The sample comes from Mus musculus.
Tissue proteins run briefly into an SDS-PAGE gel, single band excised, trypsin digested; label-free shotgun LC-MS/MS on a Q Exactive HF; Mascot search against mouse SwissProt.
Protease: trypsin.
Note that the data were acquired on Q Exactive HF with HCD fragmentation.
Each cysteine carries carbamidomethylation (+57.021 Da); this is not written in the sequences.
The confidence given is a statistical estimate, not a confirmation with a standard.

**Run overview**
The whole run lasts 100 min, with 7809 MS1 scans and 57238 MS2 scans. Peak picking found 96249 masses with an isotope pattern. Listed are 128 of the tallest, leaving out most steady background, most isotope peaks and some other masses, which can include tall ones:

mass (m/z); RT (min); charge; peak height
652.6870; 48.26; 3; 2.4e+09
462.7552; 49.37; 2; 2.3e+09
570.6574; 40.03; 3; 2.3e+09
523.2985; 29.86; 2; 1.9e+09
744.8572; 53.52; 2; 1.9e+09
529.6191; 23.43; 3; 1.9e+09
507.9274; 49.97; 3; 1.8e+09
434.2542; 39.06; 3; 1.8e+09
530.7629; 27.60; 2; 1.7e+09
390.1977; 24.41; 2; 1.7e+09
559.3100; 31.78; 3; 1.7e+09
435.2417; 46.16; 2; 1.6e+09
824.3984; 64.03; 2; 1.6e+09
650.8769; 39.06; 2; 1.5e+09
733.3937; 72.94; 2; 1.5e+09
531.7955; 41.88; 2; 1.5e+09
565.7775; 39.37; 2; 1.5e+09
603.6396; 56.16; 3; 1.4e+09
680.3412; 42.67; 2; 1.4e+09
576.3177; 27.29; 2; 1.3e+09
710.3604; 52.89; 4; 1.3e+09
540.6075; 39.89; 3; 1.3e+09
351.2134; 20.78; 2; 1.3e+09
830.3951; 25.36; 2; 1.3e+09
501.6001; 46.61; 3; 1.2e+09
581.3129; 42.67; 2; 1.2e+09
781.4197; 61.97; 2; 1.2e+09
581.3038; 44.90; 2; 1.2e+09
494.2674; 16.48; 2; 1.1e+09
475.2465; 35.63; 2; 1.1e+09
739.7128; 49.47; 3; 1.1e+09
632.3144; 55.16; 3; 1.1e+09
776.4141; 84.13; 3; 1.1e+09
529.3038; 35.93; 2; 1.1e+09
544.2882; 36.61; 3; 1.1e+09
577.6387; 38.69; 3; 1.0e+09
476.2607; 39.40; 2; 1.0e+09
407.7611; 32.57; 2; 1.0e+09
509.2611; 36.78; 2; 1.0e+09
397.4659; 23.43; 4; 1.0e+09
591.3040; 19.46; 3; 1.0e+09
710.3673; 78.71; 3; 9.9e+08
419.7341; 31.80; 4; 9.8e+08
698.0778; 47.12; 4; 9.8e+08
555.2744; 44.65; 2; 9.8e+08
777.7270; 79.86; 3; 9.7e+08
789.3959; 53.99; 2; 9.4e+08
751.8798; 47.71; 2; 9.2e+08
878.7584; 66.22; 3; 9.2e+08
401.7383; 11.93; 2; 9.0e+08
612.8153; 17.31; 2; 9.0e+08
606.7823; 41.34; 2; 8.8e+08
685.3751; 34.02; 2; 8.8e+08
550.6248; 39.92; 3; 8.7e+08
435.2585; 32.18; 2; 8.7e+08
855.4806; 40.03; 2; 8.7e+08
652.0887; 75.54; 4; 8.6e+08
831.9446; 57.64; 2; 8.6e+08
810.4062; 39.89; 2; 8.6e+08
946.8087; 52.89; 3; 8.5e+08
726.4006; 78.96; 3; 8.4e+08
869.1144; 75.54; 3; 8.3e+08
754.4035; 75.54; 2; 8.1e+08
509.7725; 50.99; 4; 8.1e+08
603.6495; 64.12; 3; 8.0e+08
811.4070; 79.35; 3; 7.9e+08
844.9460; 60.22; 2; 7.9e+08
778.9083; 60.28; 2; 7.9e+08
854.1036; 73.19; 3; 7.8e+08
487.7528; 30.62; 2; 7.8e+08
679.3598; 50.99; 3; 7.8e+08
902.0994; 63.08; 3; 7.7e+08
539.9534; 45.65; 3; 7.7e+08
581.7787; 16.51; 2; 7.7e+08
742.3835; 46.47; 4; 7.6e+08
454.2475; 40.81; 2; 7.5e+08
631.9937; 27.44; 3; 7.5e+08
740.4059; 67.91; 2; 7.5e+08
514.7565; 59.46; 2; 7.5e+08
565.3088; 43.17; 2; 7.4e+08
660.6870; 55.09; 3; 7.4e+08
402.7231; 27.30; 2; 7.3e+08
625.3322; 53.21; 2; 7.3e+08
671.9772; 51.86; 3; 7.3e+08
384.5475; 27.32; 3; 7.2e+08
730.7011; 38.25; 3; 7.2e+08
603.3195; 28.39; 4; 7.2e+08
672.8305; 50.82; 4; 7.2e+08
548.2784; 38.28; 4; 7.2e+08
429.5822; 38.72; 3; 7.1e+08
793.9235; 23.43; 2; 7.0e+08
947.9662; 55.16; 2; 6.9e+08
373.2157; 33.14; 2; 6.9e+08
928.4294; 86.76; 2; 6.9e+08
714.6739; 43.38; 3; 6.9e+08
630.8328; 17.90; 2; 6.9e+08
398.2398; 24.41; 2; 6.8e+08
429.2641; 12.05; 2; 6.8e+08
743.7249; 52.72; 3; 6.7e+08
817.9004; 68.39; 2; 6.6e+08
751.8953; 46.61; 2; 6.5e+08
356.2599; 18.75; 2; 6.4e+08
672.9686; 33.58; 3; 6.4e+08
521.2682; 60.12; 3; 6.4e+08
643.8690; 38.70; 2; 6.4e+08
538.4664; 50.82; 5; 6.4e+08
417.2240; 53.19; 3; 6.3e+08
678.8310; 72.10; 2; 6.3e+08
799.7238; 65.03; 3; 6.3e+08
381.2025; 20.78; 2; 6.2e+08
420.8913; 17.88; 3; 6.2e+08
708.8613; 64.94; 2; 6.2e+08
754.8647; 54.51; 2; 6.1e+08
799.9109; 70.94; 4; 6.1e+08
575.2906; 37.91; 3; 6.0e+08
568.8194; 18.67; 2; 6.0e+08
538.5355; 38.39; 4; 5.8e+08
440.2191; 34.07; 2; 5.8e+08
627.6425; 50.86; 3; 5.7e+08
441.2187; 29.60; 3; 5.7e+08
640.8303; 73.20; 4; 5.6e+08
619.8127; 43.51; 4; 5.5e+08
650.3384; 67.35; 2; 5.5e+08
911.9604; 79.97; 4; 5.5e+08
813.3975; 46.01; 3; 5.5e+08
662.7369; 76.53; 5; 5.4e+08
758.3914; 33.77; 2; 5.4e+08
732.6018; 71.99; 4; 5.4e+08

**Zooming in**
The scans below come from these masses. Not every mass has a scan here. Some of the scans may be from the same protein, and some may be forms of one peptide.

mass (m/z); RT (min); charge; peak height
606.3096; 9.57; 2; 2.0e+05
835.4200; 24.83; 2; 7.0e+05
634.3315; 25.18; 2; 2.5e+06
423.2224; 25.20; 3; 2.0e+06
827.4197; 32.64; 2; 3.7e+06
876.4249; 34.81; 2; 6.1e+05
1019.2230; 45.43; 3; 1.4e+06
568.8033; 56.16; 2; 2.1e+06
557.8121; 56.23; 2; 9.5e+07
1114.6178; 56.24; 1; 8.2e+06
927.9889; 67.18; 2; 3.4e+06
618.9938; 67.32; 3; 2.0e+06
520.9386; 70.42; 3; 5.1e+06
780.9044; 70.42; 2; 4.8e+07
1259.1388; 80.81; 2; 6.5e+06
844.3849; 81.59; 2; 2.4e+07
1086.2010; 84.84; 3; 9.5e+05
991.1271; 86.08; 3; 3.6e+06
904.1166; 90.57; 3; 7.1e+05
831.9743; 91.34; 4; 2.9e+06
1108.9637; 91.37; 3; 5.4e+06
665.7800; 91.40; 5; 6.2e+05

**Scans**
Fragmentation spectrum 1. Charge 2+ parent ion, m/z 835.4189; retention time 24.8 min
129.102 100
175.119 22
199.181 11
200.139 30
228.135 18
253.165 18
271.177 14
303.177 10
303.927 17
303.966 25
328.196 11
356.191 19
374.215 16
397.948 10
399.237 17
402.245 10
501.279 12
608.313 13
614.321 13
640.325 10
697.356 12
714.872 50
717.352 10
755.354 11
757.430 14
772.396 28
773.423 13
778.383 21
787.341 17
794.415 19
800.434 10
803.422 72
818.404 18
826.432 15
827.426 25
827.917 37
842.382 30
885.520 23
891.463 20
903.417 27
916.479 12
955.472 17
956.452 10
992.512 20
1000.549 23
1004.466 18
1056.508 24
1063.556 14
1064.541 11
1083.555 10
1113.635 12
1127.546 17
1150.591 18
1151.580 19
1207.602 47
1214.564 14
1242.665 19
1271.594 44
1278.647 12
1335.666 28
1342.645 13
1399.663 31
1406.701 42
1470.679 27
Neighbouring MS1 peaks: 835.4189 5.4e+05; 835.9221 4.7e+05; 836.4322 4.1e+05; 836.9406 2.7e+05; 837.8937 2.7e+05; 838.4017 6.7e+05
Peak assignments: 175.119: y1, 303.177: y3, 374.215: y4, 608.313: y6, 755.354: y7, 842.382: y8, 955.472: y9, 1056.508: y10, 1127.546: y11, 1214.564: y12, 1271.594: y13, 1342.645: y14, 1399.663: y15, 1470.679: y16, 200.139: b2, 271.177: b3, 328.196: b4, 399.237: b5, 614.321: b8, 778.383: y8-CH4SO, 891.463: y9-CH4SO, 992.512: y10-CH4SO, 1063.556: y11-CH4SO, 1207.602: y13-CH4SO, 1278.647: y14-CH4SO, 1335.666: y15-CH4SO, 253.165: b3-H2O, 697.356: b9-H2O, 1406.701: b16-H2O, 803.422: precursor-CH4SO^2+
Top hit: AKAGAGSATLSM[Oxidation]AYAGAR
P(correct): 99%

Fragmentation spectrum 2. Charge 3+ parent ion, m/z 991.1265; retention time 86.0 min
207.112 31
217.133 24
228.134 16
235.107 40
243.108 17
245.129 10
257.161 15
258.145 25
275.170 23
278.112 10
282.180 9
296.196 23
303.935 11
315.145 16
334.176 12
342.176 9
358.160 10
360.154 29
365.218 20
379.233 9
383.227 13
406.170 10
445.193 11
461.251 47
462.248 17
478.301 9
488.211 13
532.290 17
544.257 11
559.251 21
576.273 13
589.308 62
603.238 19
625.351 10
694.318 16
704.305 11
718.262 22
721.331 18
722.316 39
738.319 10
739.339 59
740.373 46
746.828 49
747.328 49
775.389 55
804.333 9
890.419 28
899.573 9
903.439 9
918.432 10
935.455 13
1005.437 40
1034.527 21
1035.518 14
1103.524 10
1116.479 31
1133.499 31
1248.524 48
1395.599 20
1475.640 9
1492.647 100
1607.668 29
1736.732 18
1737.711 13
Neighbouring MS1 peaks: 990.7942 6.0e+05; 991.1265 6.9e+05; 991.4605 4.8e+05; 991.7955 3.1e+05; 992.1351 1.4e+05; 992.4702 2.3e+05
Peak assignments: nothing assigned
Top hit: unknown

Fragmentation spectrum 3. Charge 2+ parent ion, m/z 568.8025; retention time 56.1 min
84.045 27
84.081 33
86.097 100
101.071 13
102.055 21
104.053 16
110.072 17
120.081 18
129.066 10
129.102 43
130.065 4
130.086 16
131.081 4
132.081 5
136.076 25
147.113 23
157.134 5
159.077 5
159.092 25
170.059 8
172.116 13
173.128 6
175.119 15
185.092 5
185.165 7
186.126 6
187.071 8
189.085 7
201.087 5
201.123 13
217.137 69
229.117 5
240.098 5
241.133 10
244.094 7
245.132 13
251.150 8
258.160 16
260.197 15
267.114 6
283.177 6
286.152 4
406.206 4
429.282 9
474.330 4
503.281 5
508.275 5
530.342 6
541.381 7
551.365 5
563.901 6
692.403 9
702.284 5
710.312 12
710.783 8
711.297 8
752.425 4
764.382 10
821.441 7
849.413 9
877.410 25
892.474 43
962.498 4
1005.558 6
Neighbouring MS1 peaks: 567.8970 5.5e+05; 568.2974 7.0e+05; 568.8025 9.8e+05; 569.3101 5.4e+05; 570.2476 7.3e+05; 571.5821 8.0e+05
Peak assignments: 147.113: y1, 260.197: y2, 508.275: y4, 821.441: y7, 892.474: y8, 1005.558: y9, 503.281: y9^2+, 245.132: b2, 877.410: b8, 129.102: y1-H2O, 130.086: y1-NH3, 217.137: a2, 849.413: a8, 201.087: AE internal, 84.045: imm(E-H2O), 84.081: imm(K-NH3), 86.097: imm(L/I), 102.055: imm(E), 104.053: imm(M)
Top hit: MIAEAIPELK and a sodium ion in place of a proton (+21.982 Da), position not fixed by the fragments
P(correct): 90%

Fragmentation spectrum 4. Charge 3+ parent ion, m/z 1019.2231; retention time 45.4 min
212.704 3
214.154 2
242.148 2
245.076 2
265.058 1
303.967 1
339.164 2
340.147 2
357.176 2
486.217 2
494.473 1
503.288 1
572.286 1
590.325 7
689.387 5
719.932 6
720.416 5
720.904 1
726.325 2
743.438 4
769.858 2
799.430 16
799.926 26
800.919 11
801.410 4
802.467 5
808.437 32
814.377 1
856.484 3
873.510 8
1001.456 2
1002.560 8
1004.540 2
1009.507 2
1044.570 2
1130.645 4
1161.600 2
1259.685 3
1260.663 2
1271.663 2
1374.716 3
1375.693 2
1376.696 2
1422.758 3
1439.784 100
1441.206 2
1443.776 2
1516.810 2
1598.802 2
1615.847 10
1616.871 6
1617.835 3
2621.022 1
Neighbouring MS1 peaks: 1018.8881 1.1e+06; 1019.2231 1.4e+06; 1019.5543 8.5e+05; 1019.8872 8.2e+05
Peak assignments: nothing assigned
Top hit: no reliable match

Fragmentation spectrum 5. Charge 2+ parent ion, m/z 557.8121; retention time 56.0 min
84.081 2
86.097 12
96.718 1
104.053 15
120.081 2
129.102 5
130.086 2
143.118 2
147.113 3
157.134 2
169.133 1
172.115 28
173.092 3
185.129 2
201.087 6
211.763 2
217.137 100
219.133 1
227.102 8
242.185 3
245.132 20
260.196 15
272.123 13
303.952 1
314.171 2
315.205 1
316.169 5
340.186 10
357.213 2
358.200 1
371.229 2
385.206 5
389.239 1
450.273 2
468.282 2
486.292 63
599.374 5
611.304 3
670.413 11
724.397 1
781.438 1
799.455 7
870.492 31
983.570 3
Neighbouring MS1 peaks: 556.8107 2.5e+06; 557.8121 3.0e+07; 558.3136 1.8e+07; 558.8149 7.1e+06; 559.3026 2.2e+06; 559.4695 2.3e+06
Compared with scan 3, the neutral mass is about 21.98 Da lighter. Shared peaks include that scan's b2, y1 and y2. Moved by the same mass: that scan's y4 to 486.292, y7 to 799.455, y8 to 870.492, y9 to 983.570.
Peak assignments: 147.113: y1, 260.196: y2, 389.239: y3, 486.292: y4, 599.374: y5, 670.413: y6, 799.455: y7, 870.492: y8, 983.570: y9, 245.132: b2, 316.169: b3, 129.102: y1-H2O, 130.086: y1-NH3, 242.185: y2-H2O, 371.229: y3-H2O, 468.282: y4-H2O, 781.438: y7-H2O, 217.137: a2, 157.134: IA-CO internal, 173.092: AE-CO internal, 185.129: IA internal, 201.087: AE internal, 227.102: PE internal, 272.123: AEA internal, 314.171: IAE internal, 340.186: IPE internal, 385.206: IAEA internal, 84.081: imm(K-NH3), 86.097: imm(L/I), 104.053: imm(M)
Top hit: MIAEAIPELK
P(correct): 99%

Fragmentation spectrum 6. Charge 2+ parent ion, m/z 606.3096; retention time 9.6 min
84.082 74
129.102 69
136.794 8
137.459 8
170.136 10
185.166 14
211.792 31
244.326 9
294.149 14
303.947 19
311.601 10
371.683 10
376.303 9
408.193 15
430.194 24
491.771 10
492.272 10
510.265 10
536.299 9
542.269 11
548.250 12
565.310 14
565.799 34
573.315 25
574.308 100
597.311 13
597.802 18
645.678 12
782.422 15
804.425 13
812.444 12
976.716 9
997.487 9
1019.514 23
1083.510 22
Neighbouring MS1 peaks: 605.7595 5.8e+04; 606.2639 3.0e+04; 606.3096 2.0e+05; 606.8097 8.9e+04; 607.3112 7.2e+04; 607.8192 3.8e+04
Peak assignments: 294.149: y2, 408.193: y3, 782.422: y6, 1083.510: y9, 430.194: b4, 804.425: b7, 129.102: y1-H2O, 1019.514: y9-CH4SO, 574.308: precursor-CH4SO^2+, 597.311: precursor-H2O^2+, 597.802: precursor-NH3^2+, 84.082: imm(K-NH3)
Top hit: KGEDFVKNM[Oxidation]K
P(correct): 90%

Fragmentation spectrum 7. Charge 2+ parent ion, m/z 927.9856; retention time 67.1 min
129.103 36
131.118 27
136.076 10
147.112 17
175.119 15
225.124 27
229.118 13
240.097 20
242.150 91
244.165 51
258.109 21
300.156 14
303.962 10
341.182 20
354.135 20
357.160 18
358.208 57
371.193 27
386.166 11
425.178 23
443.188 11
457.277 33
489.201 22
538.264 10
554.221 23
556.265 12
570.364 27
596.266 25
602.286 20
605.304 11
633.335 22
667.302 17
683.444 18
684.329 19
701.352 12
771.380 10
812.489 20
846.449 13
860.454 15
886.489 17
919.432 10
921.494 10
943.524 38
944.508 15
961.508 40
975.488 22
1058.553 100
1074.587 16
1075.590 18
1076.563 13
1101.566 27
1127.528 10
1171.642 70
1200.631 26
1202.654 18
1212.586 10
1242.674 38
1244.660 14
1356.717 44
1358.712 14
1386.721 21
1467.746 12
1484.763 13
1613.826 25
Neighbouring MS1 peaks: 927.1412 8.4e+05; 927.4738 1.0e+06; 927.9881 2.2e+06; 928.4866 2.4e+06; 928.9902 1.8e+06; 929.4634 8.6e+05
Peak assignments: 147.112: y1, 244.165: y2, 358.208: y3, 457.277: y4, 570.364: y5, 683.444: y6, 812.489: y7, 943.524: y8, 1058.553: y9, 1171.642: y10, 1242.674: y11, 1356.717: y12, 1484.763: y13, 1613.826: y14, 242.150: b2, 371.193: b3, 684.329: b6, 129.103: y1-H2O, 341.182: y3-NH3, 1467.746: y13-NH3, 225.124: b2-NH3, 596.266: b5-NH3, 667.302: b6-NH3, 229.118: ID internal, 240.097: QE-H2O internal, 258.109: QE internal, 300.156: AID internal, 386.166: QEQ internal, 443.188: EQNA internal, 489.201: IDME internal
Top hit: LQEQNAIDMEIIVNPK
P(correct): 99%

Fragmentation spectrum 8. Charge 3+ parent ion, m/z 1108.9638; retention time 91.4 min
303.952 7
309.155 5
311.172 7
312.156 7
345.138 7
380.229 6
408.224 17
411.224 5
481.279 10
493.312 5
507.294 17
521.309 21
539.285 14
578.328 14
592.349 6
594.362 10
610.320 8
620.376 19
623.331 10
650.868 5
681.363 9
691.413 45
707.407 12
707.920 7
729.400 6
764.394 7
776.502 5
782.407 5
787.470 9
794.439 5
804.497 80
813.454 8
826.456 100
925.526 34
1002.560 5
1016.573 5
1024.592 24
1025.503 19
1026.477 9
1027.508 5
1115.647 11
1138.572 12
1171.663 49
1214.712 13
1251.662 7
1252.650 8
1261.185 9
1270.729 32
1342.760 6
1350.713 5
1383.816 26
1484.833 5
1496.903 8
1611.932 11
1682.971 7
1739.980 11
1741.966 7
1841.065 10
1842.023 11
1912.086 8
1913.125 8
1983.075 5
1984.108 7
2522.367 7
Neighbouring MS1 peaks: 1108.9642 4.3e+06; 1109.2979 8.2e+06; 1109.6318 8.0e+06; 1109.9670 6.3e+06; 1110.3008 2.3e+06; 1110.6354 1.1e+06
Peak assignments: 592.349: y5, 729.400: y6, 826.456: y7, 925.526: y8, 1024.592: y9, 1171.663: y10, 1270.729: y11, 1383.816: y12, 1496.903: y13, 1611.932: y14, 1682.971: y15, 1739.980: y16, 1912.086: y18, 1261.185: y24^2+, 521.309: b5, 620.376: b6, 691.413: b7, 804.497: b8, 1016.573: b10, 1115.647: b11, 1214.712: b12, 1342.760: b13, 1484.833: b15, 787.470: b8-NH3, 493.312: a5, 776.502: a8, 309.155: PPN internal, 311.172: PNV internal, 312.156: PDV internal, 345.138: TGAD internal, 408.224: PPNV internal, 411.224: PDVV internal, 481.279: PNVVA internal, 507.294: PPNVV internal, 539.285: PDVVQ internal, 578.328: PPNVVA internal, 594.362: PNVVAI internal, 610.320: PDVVQA internal, 623.331: PHQFI internal
Top hit: LPPNVVAIPDVVQAATGADILVFVVPHQFIGK
P(correct): 99%

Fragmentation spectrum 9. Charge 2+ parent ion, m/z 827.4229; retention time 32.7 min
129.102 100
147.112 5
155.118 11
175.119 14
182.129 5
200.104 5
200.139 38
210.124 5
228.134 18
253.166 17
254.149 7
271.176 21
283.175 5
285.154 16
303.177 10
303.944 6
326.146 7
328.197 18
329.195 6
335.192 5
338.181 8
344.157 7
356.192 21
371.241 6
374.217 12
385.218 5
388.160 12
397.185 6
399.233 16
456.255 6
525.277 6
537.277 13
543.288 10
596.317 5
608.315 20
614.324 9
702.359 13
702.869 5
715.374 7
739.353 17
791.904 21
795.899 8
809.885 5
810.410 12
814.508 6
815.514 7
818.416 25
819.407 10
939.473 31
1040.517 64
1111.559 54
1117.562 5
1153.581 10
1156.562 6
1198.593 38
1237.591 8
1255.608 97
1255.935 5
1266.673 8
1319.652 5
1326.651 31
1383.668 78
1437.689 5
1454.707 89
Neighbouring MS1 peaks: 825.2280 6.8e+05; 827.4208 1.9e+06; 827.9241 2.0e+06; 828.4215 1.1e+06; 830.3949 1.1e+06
Compared with scan 1, this peptide measures about 15.99 Da lighter. The peaks in common include that scan's b3, b4, b5, b8, y1, y3, y4 and y6. Moved by the same mass: scan 1's y7 to 739.353, y9 to 939.473, y10 to 1040.517, y11 to 1111.559, y12 to 1198.593.
Peak assignments: 175.119: y1, 303.177: y3, 374.217: y4, 537.277: y5, 608.315: y6, 739.353: y7, 939.473: y9, 1040.517: y10, 1111.559: y11, 1198.593: y12, 1255.608: y13, 1326.651: y14, 1383.668: y15, 1454.707: y16, 791.904: y17^2+, 200.139: b2, 271.176: b3, 328.197: b4, 399.233: b5, 456.255: b6, 543.288: b7, 614.324: b8, 715.374: b9, 1117.562: b13, 1237.591: y13-H2O, 1437.689: y16-NH3, 182.129: b2-H2O, 253.166: b3-H2O, 254.149: b3-NH3, 525.277: b7-H2O, 596.317: b8-H2O, 371.241: a5, 818.416: precursor-H2O^2+, 200.104: AGA internal
Top hit: AKAGAGSATLSMAYAGAR
P(correct): 99%
Likely co-fragmented peptide: SYHIDADRVVYSTK, 2+, precursor 827.42. Ions: 147.112: y1, 335.192: y3, 388.160: b3, 1153.581: y10, 1266.673: y11

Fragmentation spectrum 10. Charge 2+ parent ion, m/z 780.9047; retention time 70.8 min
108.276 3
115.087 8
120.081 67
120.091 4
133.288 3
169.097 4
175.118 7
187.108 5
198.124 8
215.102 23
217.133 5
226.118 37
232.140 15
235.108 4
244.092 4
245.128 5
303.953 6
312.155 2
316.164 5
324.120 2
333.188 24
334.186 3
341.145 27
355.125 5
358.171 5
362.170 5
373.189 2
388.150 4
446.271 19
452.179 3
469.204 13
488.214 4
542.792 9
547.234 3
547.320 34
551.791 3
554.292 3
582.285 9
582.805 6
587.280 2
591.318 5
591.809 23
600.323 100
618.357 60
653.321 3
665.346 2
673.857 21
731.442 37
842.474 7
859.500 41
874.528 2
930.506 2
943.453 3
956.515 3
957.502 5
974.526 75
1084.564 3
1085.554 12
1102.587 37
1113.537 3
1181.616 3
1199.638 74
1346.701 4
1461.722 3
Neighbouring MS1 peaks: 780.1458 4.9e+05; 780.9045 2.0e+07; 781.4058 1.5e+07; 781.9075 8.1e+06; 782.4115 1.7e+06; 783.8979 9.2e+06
Peak assignments: 175.118: y1, 232.140: y2, 333.188: y3, 446.271: y4, 547.320: y5, 618.357: y6, 731.442: y7, 859.500: y8, 974.526: y9, 1102.587: y10, 551.791: y10^2+, 1199.638: y11, 600.323: y11^2+, 1346.701: y12, 673.857: y12^2+, 1461.722: y13, 215.102: b2, 362.170: b3, 587.280: b5, 943.453: b8, 316.164: y3-NH3, 842.474: y8-NH3, 956.515: y9-H2O, 957.502: y9-NH3, 1084.564: y10-H2O, 1085.554: y10-NH3, 542.792: y10-H2O^2+, 1181.616: y11-H2O, 591.318: y11-H2O^2+, 591.809: y11-NH3^2+, 665.346: y12-NH3^2+, 187.108: a2, 198.124: PQ-CO internal, 217.133: FP-CO internal, 226.118: PQ internal, 244.092: QD internal, 245.128: FP internal, 341.145: PQD internal, 373.189: FPQ internal, 469.204: PQDQ internal, 488.214: DFPQ internal, 582.285: PQDQL internal, 653.321: PQDQLA internal, 120.081: imm(F)
Top hit: VDFPQDQLATLTGR
P(correct): 99%

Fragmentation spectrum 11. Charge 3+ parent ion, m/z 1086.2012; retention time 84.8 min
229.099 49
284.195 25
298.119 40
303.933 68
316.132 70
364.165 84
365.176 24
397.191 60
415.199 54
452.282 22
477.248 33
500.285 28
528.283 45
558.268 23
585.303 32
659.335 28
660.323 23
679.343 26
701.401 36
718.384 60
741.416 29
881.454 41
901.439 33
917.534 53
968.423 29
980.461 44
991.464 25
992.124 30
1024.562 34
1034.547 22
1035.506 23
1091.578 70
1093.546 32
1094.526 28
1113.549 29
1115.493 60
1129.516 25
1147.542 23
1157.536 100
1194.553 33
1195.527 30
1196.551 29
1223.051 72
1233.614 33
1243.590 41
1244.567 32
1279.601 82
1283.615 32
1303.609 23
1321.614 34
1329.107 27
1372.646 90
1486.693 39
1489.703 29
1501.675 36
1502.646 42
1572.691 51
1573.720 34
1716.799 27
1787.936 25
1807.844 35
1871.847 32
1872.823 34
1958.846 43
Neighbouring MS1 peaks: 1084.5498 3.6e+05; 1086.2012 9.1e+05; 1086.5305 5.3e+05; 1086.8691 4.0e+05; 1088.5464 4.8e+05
Peak assignments: 364.165: y3, 477.248: y4, 679.343: y6, 968.423: y8, 1115.493: y9, 1243.590: y10, 1372.646: y11, 1501.675: y12, 1572.691: y13, 1958.846: y17, 1157.536: y21^2+, 1223.051: y22^2+, 1279.601: y23^2+, 1486.693: y27^2+, 991.464: y27^3+, 284.195: b3, 316.132: PMS internal, 415.199: PMSV internal, 528.283: PMSVL internal
Top hit: LGIPMSVLMGANIASEVAEEKFCETTIGCK at M+1
P(correct): 90%

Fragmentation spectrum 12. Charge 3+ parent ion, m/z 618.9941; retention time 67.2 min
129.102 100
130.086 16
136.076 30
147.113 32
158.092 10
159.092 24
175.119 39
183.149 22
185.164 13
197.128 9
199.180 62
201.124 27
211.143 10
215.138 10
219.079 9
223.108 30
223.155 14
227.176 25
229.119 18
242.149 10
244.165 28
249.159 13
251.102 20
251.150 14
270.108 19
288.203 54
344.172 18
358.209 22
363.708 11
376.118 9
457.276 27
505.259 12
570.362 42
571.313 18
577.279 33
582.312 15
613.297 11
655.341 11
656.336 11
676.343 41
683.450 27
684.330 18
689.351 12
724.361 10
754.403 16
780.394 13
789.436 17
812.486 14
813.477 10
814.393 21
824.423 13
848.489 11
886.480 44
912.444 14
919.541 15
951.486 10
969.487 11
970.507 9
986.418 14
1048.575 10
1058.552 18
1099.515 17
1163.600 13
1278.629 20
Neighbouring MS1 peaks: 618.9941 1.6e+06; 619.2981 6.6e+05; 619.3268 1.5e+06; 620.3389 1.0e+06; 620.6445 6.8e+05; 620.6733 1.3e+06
Same neutral mass as scan 7, at another charge and at about the same time. Recurring here: that scan's y1, y2, y3, y4, y5, y6, y7 and y9.
Peak assignments: 147.113: y1, 244.165: y2, 358.209: y3, 457.276: y4, 570.362: y5, 683.450: y6, 812.486: y7, 1058.552: y9, 242.149: b2, 613.297: b5, 684.330: b6, 912.444: b8, 129.102: y1-H2O, 130.086: y1-NH3, 780.394: b7-NH3, 656.336: a6, 376.118: DME internal
Top hit: LQEQNAIDMEIIVNPK
P(correct): 99%

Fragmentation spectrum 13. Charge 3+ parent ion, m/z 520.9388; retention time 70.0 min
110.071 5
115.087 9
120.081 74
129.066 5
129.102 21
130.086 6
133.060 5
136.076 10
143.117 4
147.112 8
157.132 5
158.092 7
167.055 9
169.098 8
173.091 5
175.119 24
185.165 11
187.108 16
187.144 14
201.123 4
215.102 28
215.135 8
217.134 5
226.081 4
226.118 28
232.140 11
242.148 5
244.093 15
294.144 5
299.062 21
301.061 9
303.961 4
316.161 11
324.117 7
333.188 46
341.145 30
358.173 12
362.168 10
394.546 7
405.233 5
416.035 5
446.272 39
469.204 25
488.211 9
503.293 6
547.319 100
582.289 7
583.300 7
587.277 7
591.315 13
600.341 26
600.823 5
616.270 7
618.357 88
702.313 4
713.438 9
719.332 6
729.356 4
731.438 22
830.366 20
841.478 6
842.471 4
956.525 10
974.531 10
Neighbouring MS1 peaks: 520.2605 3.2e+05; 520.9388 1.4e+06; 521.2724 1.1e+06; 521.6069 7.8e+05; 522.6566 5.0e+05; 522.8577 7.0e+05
The same neutral mass as scan 10, in a different charge state. Shared peaks include scan 10's y1, y2, y3, y4, y5, y6, y7 and y9.
Peak assignments: 175.119: y1, 232.140: y2, 333.188: y3, 446.272: y4, 547.319: y5, 618.357: y6, 731.438: y7, 974.531: y9, 215.102: b2, 362.168: b3, 587.277: b5, 702.313: b6, 830.366: b7, 158.092: y1-NH3, 316.161: y3-NH3, 600.341: y6-H2O, 842.471: y8-NH3, 591.315: y11-H2O^2+, 187.108: a2, 173.091: AT internal, 226.118: PQ internal, 242.148: QL internal, 244.093: QD internal, 341.145: PQD internal, 469.204: PQDQ internal, 488.211: DFPQ internal, 582.289: PQDQL internal, 120.081: imm(F)
Top hit: VDFPQDQLATLTGR
P(correct): 99%

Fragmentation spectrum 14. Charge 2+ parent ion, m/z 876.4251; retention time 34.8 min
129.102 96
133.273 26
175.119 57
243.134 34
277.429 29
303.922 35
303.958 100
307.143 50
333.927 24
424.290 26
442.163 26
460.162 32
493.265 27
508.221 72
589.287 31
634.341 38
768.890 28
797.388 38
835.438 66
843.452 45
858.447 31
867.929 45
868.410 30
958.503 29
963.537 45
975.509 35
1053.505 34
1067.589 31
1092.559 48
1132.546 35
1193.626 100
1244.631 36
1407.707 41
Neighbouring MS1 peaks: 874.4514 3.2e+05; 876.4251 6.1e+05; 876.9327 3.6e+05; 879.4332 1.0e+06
Peak assignments: 307.143: y2, 508.221: y4, 835.438: y7, 963.537: y8, 1092.559: y9, 1193.626: y10, 1407.707: y12, 768.890: y13^2+, 797.388: y14^2+, 460.162: b5, 1244.631: b12, 129.102: y1-H2O, 442.163: b5-H2O, 867.929: precursor-NH3^2+
Top hit: SAGEDVTEKTLLSNCK
P(correct): 99%

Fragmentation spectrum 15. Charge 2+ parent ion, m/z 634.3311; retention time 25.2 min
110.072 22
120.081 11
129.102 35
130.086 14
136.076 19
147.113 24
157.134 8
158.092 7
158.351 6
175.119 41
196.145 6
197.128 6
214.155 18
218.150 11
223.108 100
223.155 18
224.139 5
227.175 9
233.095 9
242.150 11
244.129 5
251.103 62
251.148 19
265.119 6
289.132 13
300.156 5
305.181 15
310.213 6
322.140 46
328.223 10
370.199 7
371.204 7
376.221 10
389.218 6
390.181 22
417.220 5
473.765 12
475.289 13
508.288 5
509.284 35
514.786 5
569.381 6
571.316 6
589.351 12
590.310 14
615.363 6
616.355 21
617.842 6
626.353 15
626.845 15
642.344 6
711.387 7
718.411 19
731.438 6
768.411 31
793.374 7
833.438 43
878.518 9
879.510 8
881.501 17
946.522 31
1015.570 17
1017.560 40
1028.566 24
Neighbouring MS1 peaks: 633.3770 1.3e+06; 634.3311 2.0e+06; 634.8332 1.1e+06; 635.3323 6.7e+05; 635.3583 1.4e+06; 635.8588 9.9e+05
Peak assignments: 147.113: y1, 218.150: y2, 305.181: y3, 376.221: y4, 475.289: y5, 590.310: y6, 718.411: y7, 833.438: y8, 417.220: y8^2+, 946.522: y9, 473.765: y9^2+, 1017.560: y10, 509.284: y10^2+, 251.103: b2, 322.140: b3, 793.374: b7, 129.102: y1-H2O, 130.086: y1-NH3, 233.095: b2-H2O, 223.108: a2, 244.129: DK internal, 300.156: ALD internal, 136.076: imm(Y)
Top hit: SYALDKDVASAK
P(correct): 99%

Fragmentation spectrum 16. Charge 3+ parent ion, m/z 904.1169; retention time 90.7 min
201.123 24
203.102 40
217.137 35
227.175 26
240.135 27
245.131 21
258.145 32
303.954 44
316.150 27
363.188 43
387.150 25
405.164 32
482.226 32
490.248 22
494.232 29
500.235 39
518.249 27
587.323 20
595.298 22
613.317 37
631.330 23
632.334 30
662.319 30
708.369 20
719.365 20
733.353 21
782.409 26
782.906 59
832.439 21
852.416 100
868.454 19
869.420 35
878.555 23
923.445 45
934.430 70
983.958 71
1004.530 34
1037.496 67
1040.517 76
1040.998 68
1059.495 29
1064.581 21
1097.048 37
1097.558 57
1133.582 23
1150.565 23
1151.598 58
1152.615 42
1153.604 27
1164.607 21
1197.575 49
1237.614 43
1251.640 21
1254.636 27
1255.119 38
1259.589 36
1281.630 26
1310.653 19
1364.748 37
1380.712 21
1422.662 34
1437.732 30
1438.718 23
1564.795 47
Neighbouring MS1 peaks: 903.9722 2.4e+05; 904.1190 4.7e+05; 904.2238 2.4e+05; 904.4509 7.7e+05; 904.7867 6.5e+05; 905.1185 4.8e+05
Peak assignments: nothing assigned
Top hit: unidentified

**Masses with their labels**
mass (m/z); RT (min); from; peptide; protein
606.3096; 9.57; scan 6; KGEDFVKNM[Oxidation]K; Mdh2
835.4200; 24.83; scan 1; AKAGAGSATLSM[Oxidation]AYAGAR; Mdh2
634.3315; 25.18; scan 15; SYALDKDVASAK; Lrpprc
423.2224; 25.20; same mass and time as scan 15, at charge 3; SYALDKDVASAK; Lrpprc
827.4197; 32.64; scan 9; AKAGAGSATLSMAYAGAR; Mdh2
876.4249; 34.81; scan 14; SAGEDVTEKTLLSNCK; Lrpprc
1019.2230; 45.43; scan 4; unassigned; -
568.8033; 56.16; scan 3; MIAEAIPELK with a sodium ion in place of a proton (+21.982 Da) (unlocalised); Mdh2
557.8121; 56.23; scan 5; MIAEAIPELK; Mdh2
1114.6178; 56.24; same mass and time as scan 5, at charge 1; MIAEAIPELK; Mdh2
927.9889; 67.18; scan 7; LQEQNAIDMEIIVNPK; Ugp2
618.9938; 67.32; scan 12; LQEQNAIDMEIIVNPK; Ugp2
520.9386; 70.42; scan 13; VDFPQDQLATLTGR; Mdh2
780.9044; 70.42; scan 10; VDFPQDQLATLTGR; Mdh2
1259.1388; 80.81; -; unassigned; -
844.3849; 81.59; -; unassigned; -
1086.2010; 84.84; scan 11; LGIPMSVLMGANIASEVAEEKFCETTIGCK at M+1; Gpd1
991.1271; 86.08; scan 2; unassigned; -
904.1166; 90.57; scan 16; unassigned; -
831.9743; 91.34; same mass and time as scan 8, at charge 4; LPPNVVAIPDVVQAATGADILVFVVPHQFIGK; Gpd1
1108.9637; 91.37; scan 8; LPPNVVAIPDVVQAATGADILVFVVPHQFIGK; Gpd1
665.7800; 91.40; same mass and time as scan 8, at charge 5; LPPNVVAIPDVVQAATGADILVFVVPHQFIGK; Gpd1

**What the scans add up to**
- Scans 1, 3, 5, 6, 9, 10 and 13: 4 peptides of Malate dehydrogenase, mitochondrial (Mdh2, P08249). These scans cover residues 216-229, 240-257, 315-324 and 329-338 of its 338 residues.
- Scans 8 and 11: 2 peptides of Glycerol-3-phosphate dehydrogenase [NAD(+)], cytoplasmic (Gpd1, P13707). These scans cover residues 69-100 and 140-169 of its 349 residues.
- Scans 14 and 15: 2 peptides of Leucine-rich PPR motif-containing protein, mitochondrial (Lrpprc, Q6PB66). These scans cover residues 1028-1043 and 1325-1336 of its 1392 residues.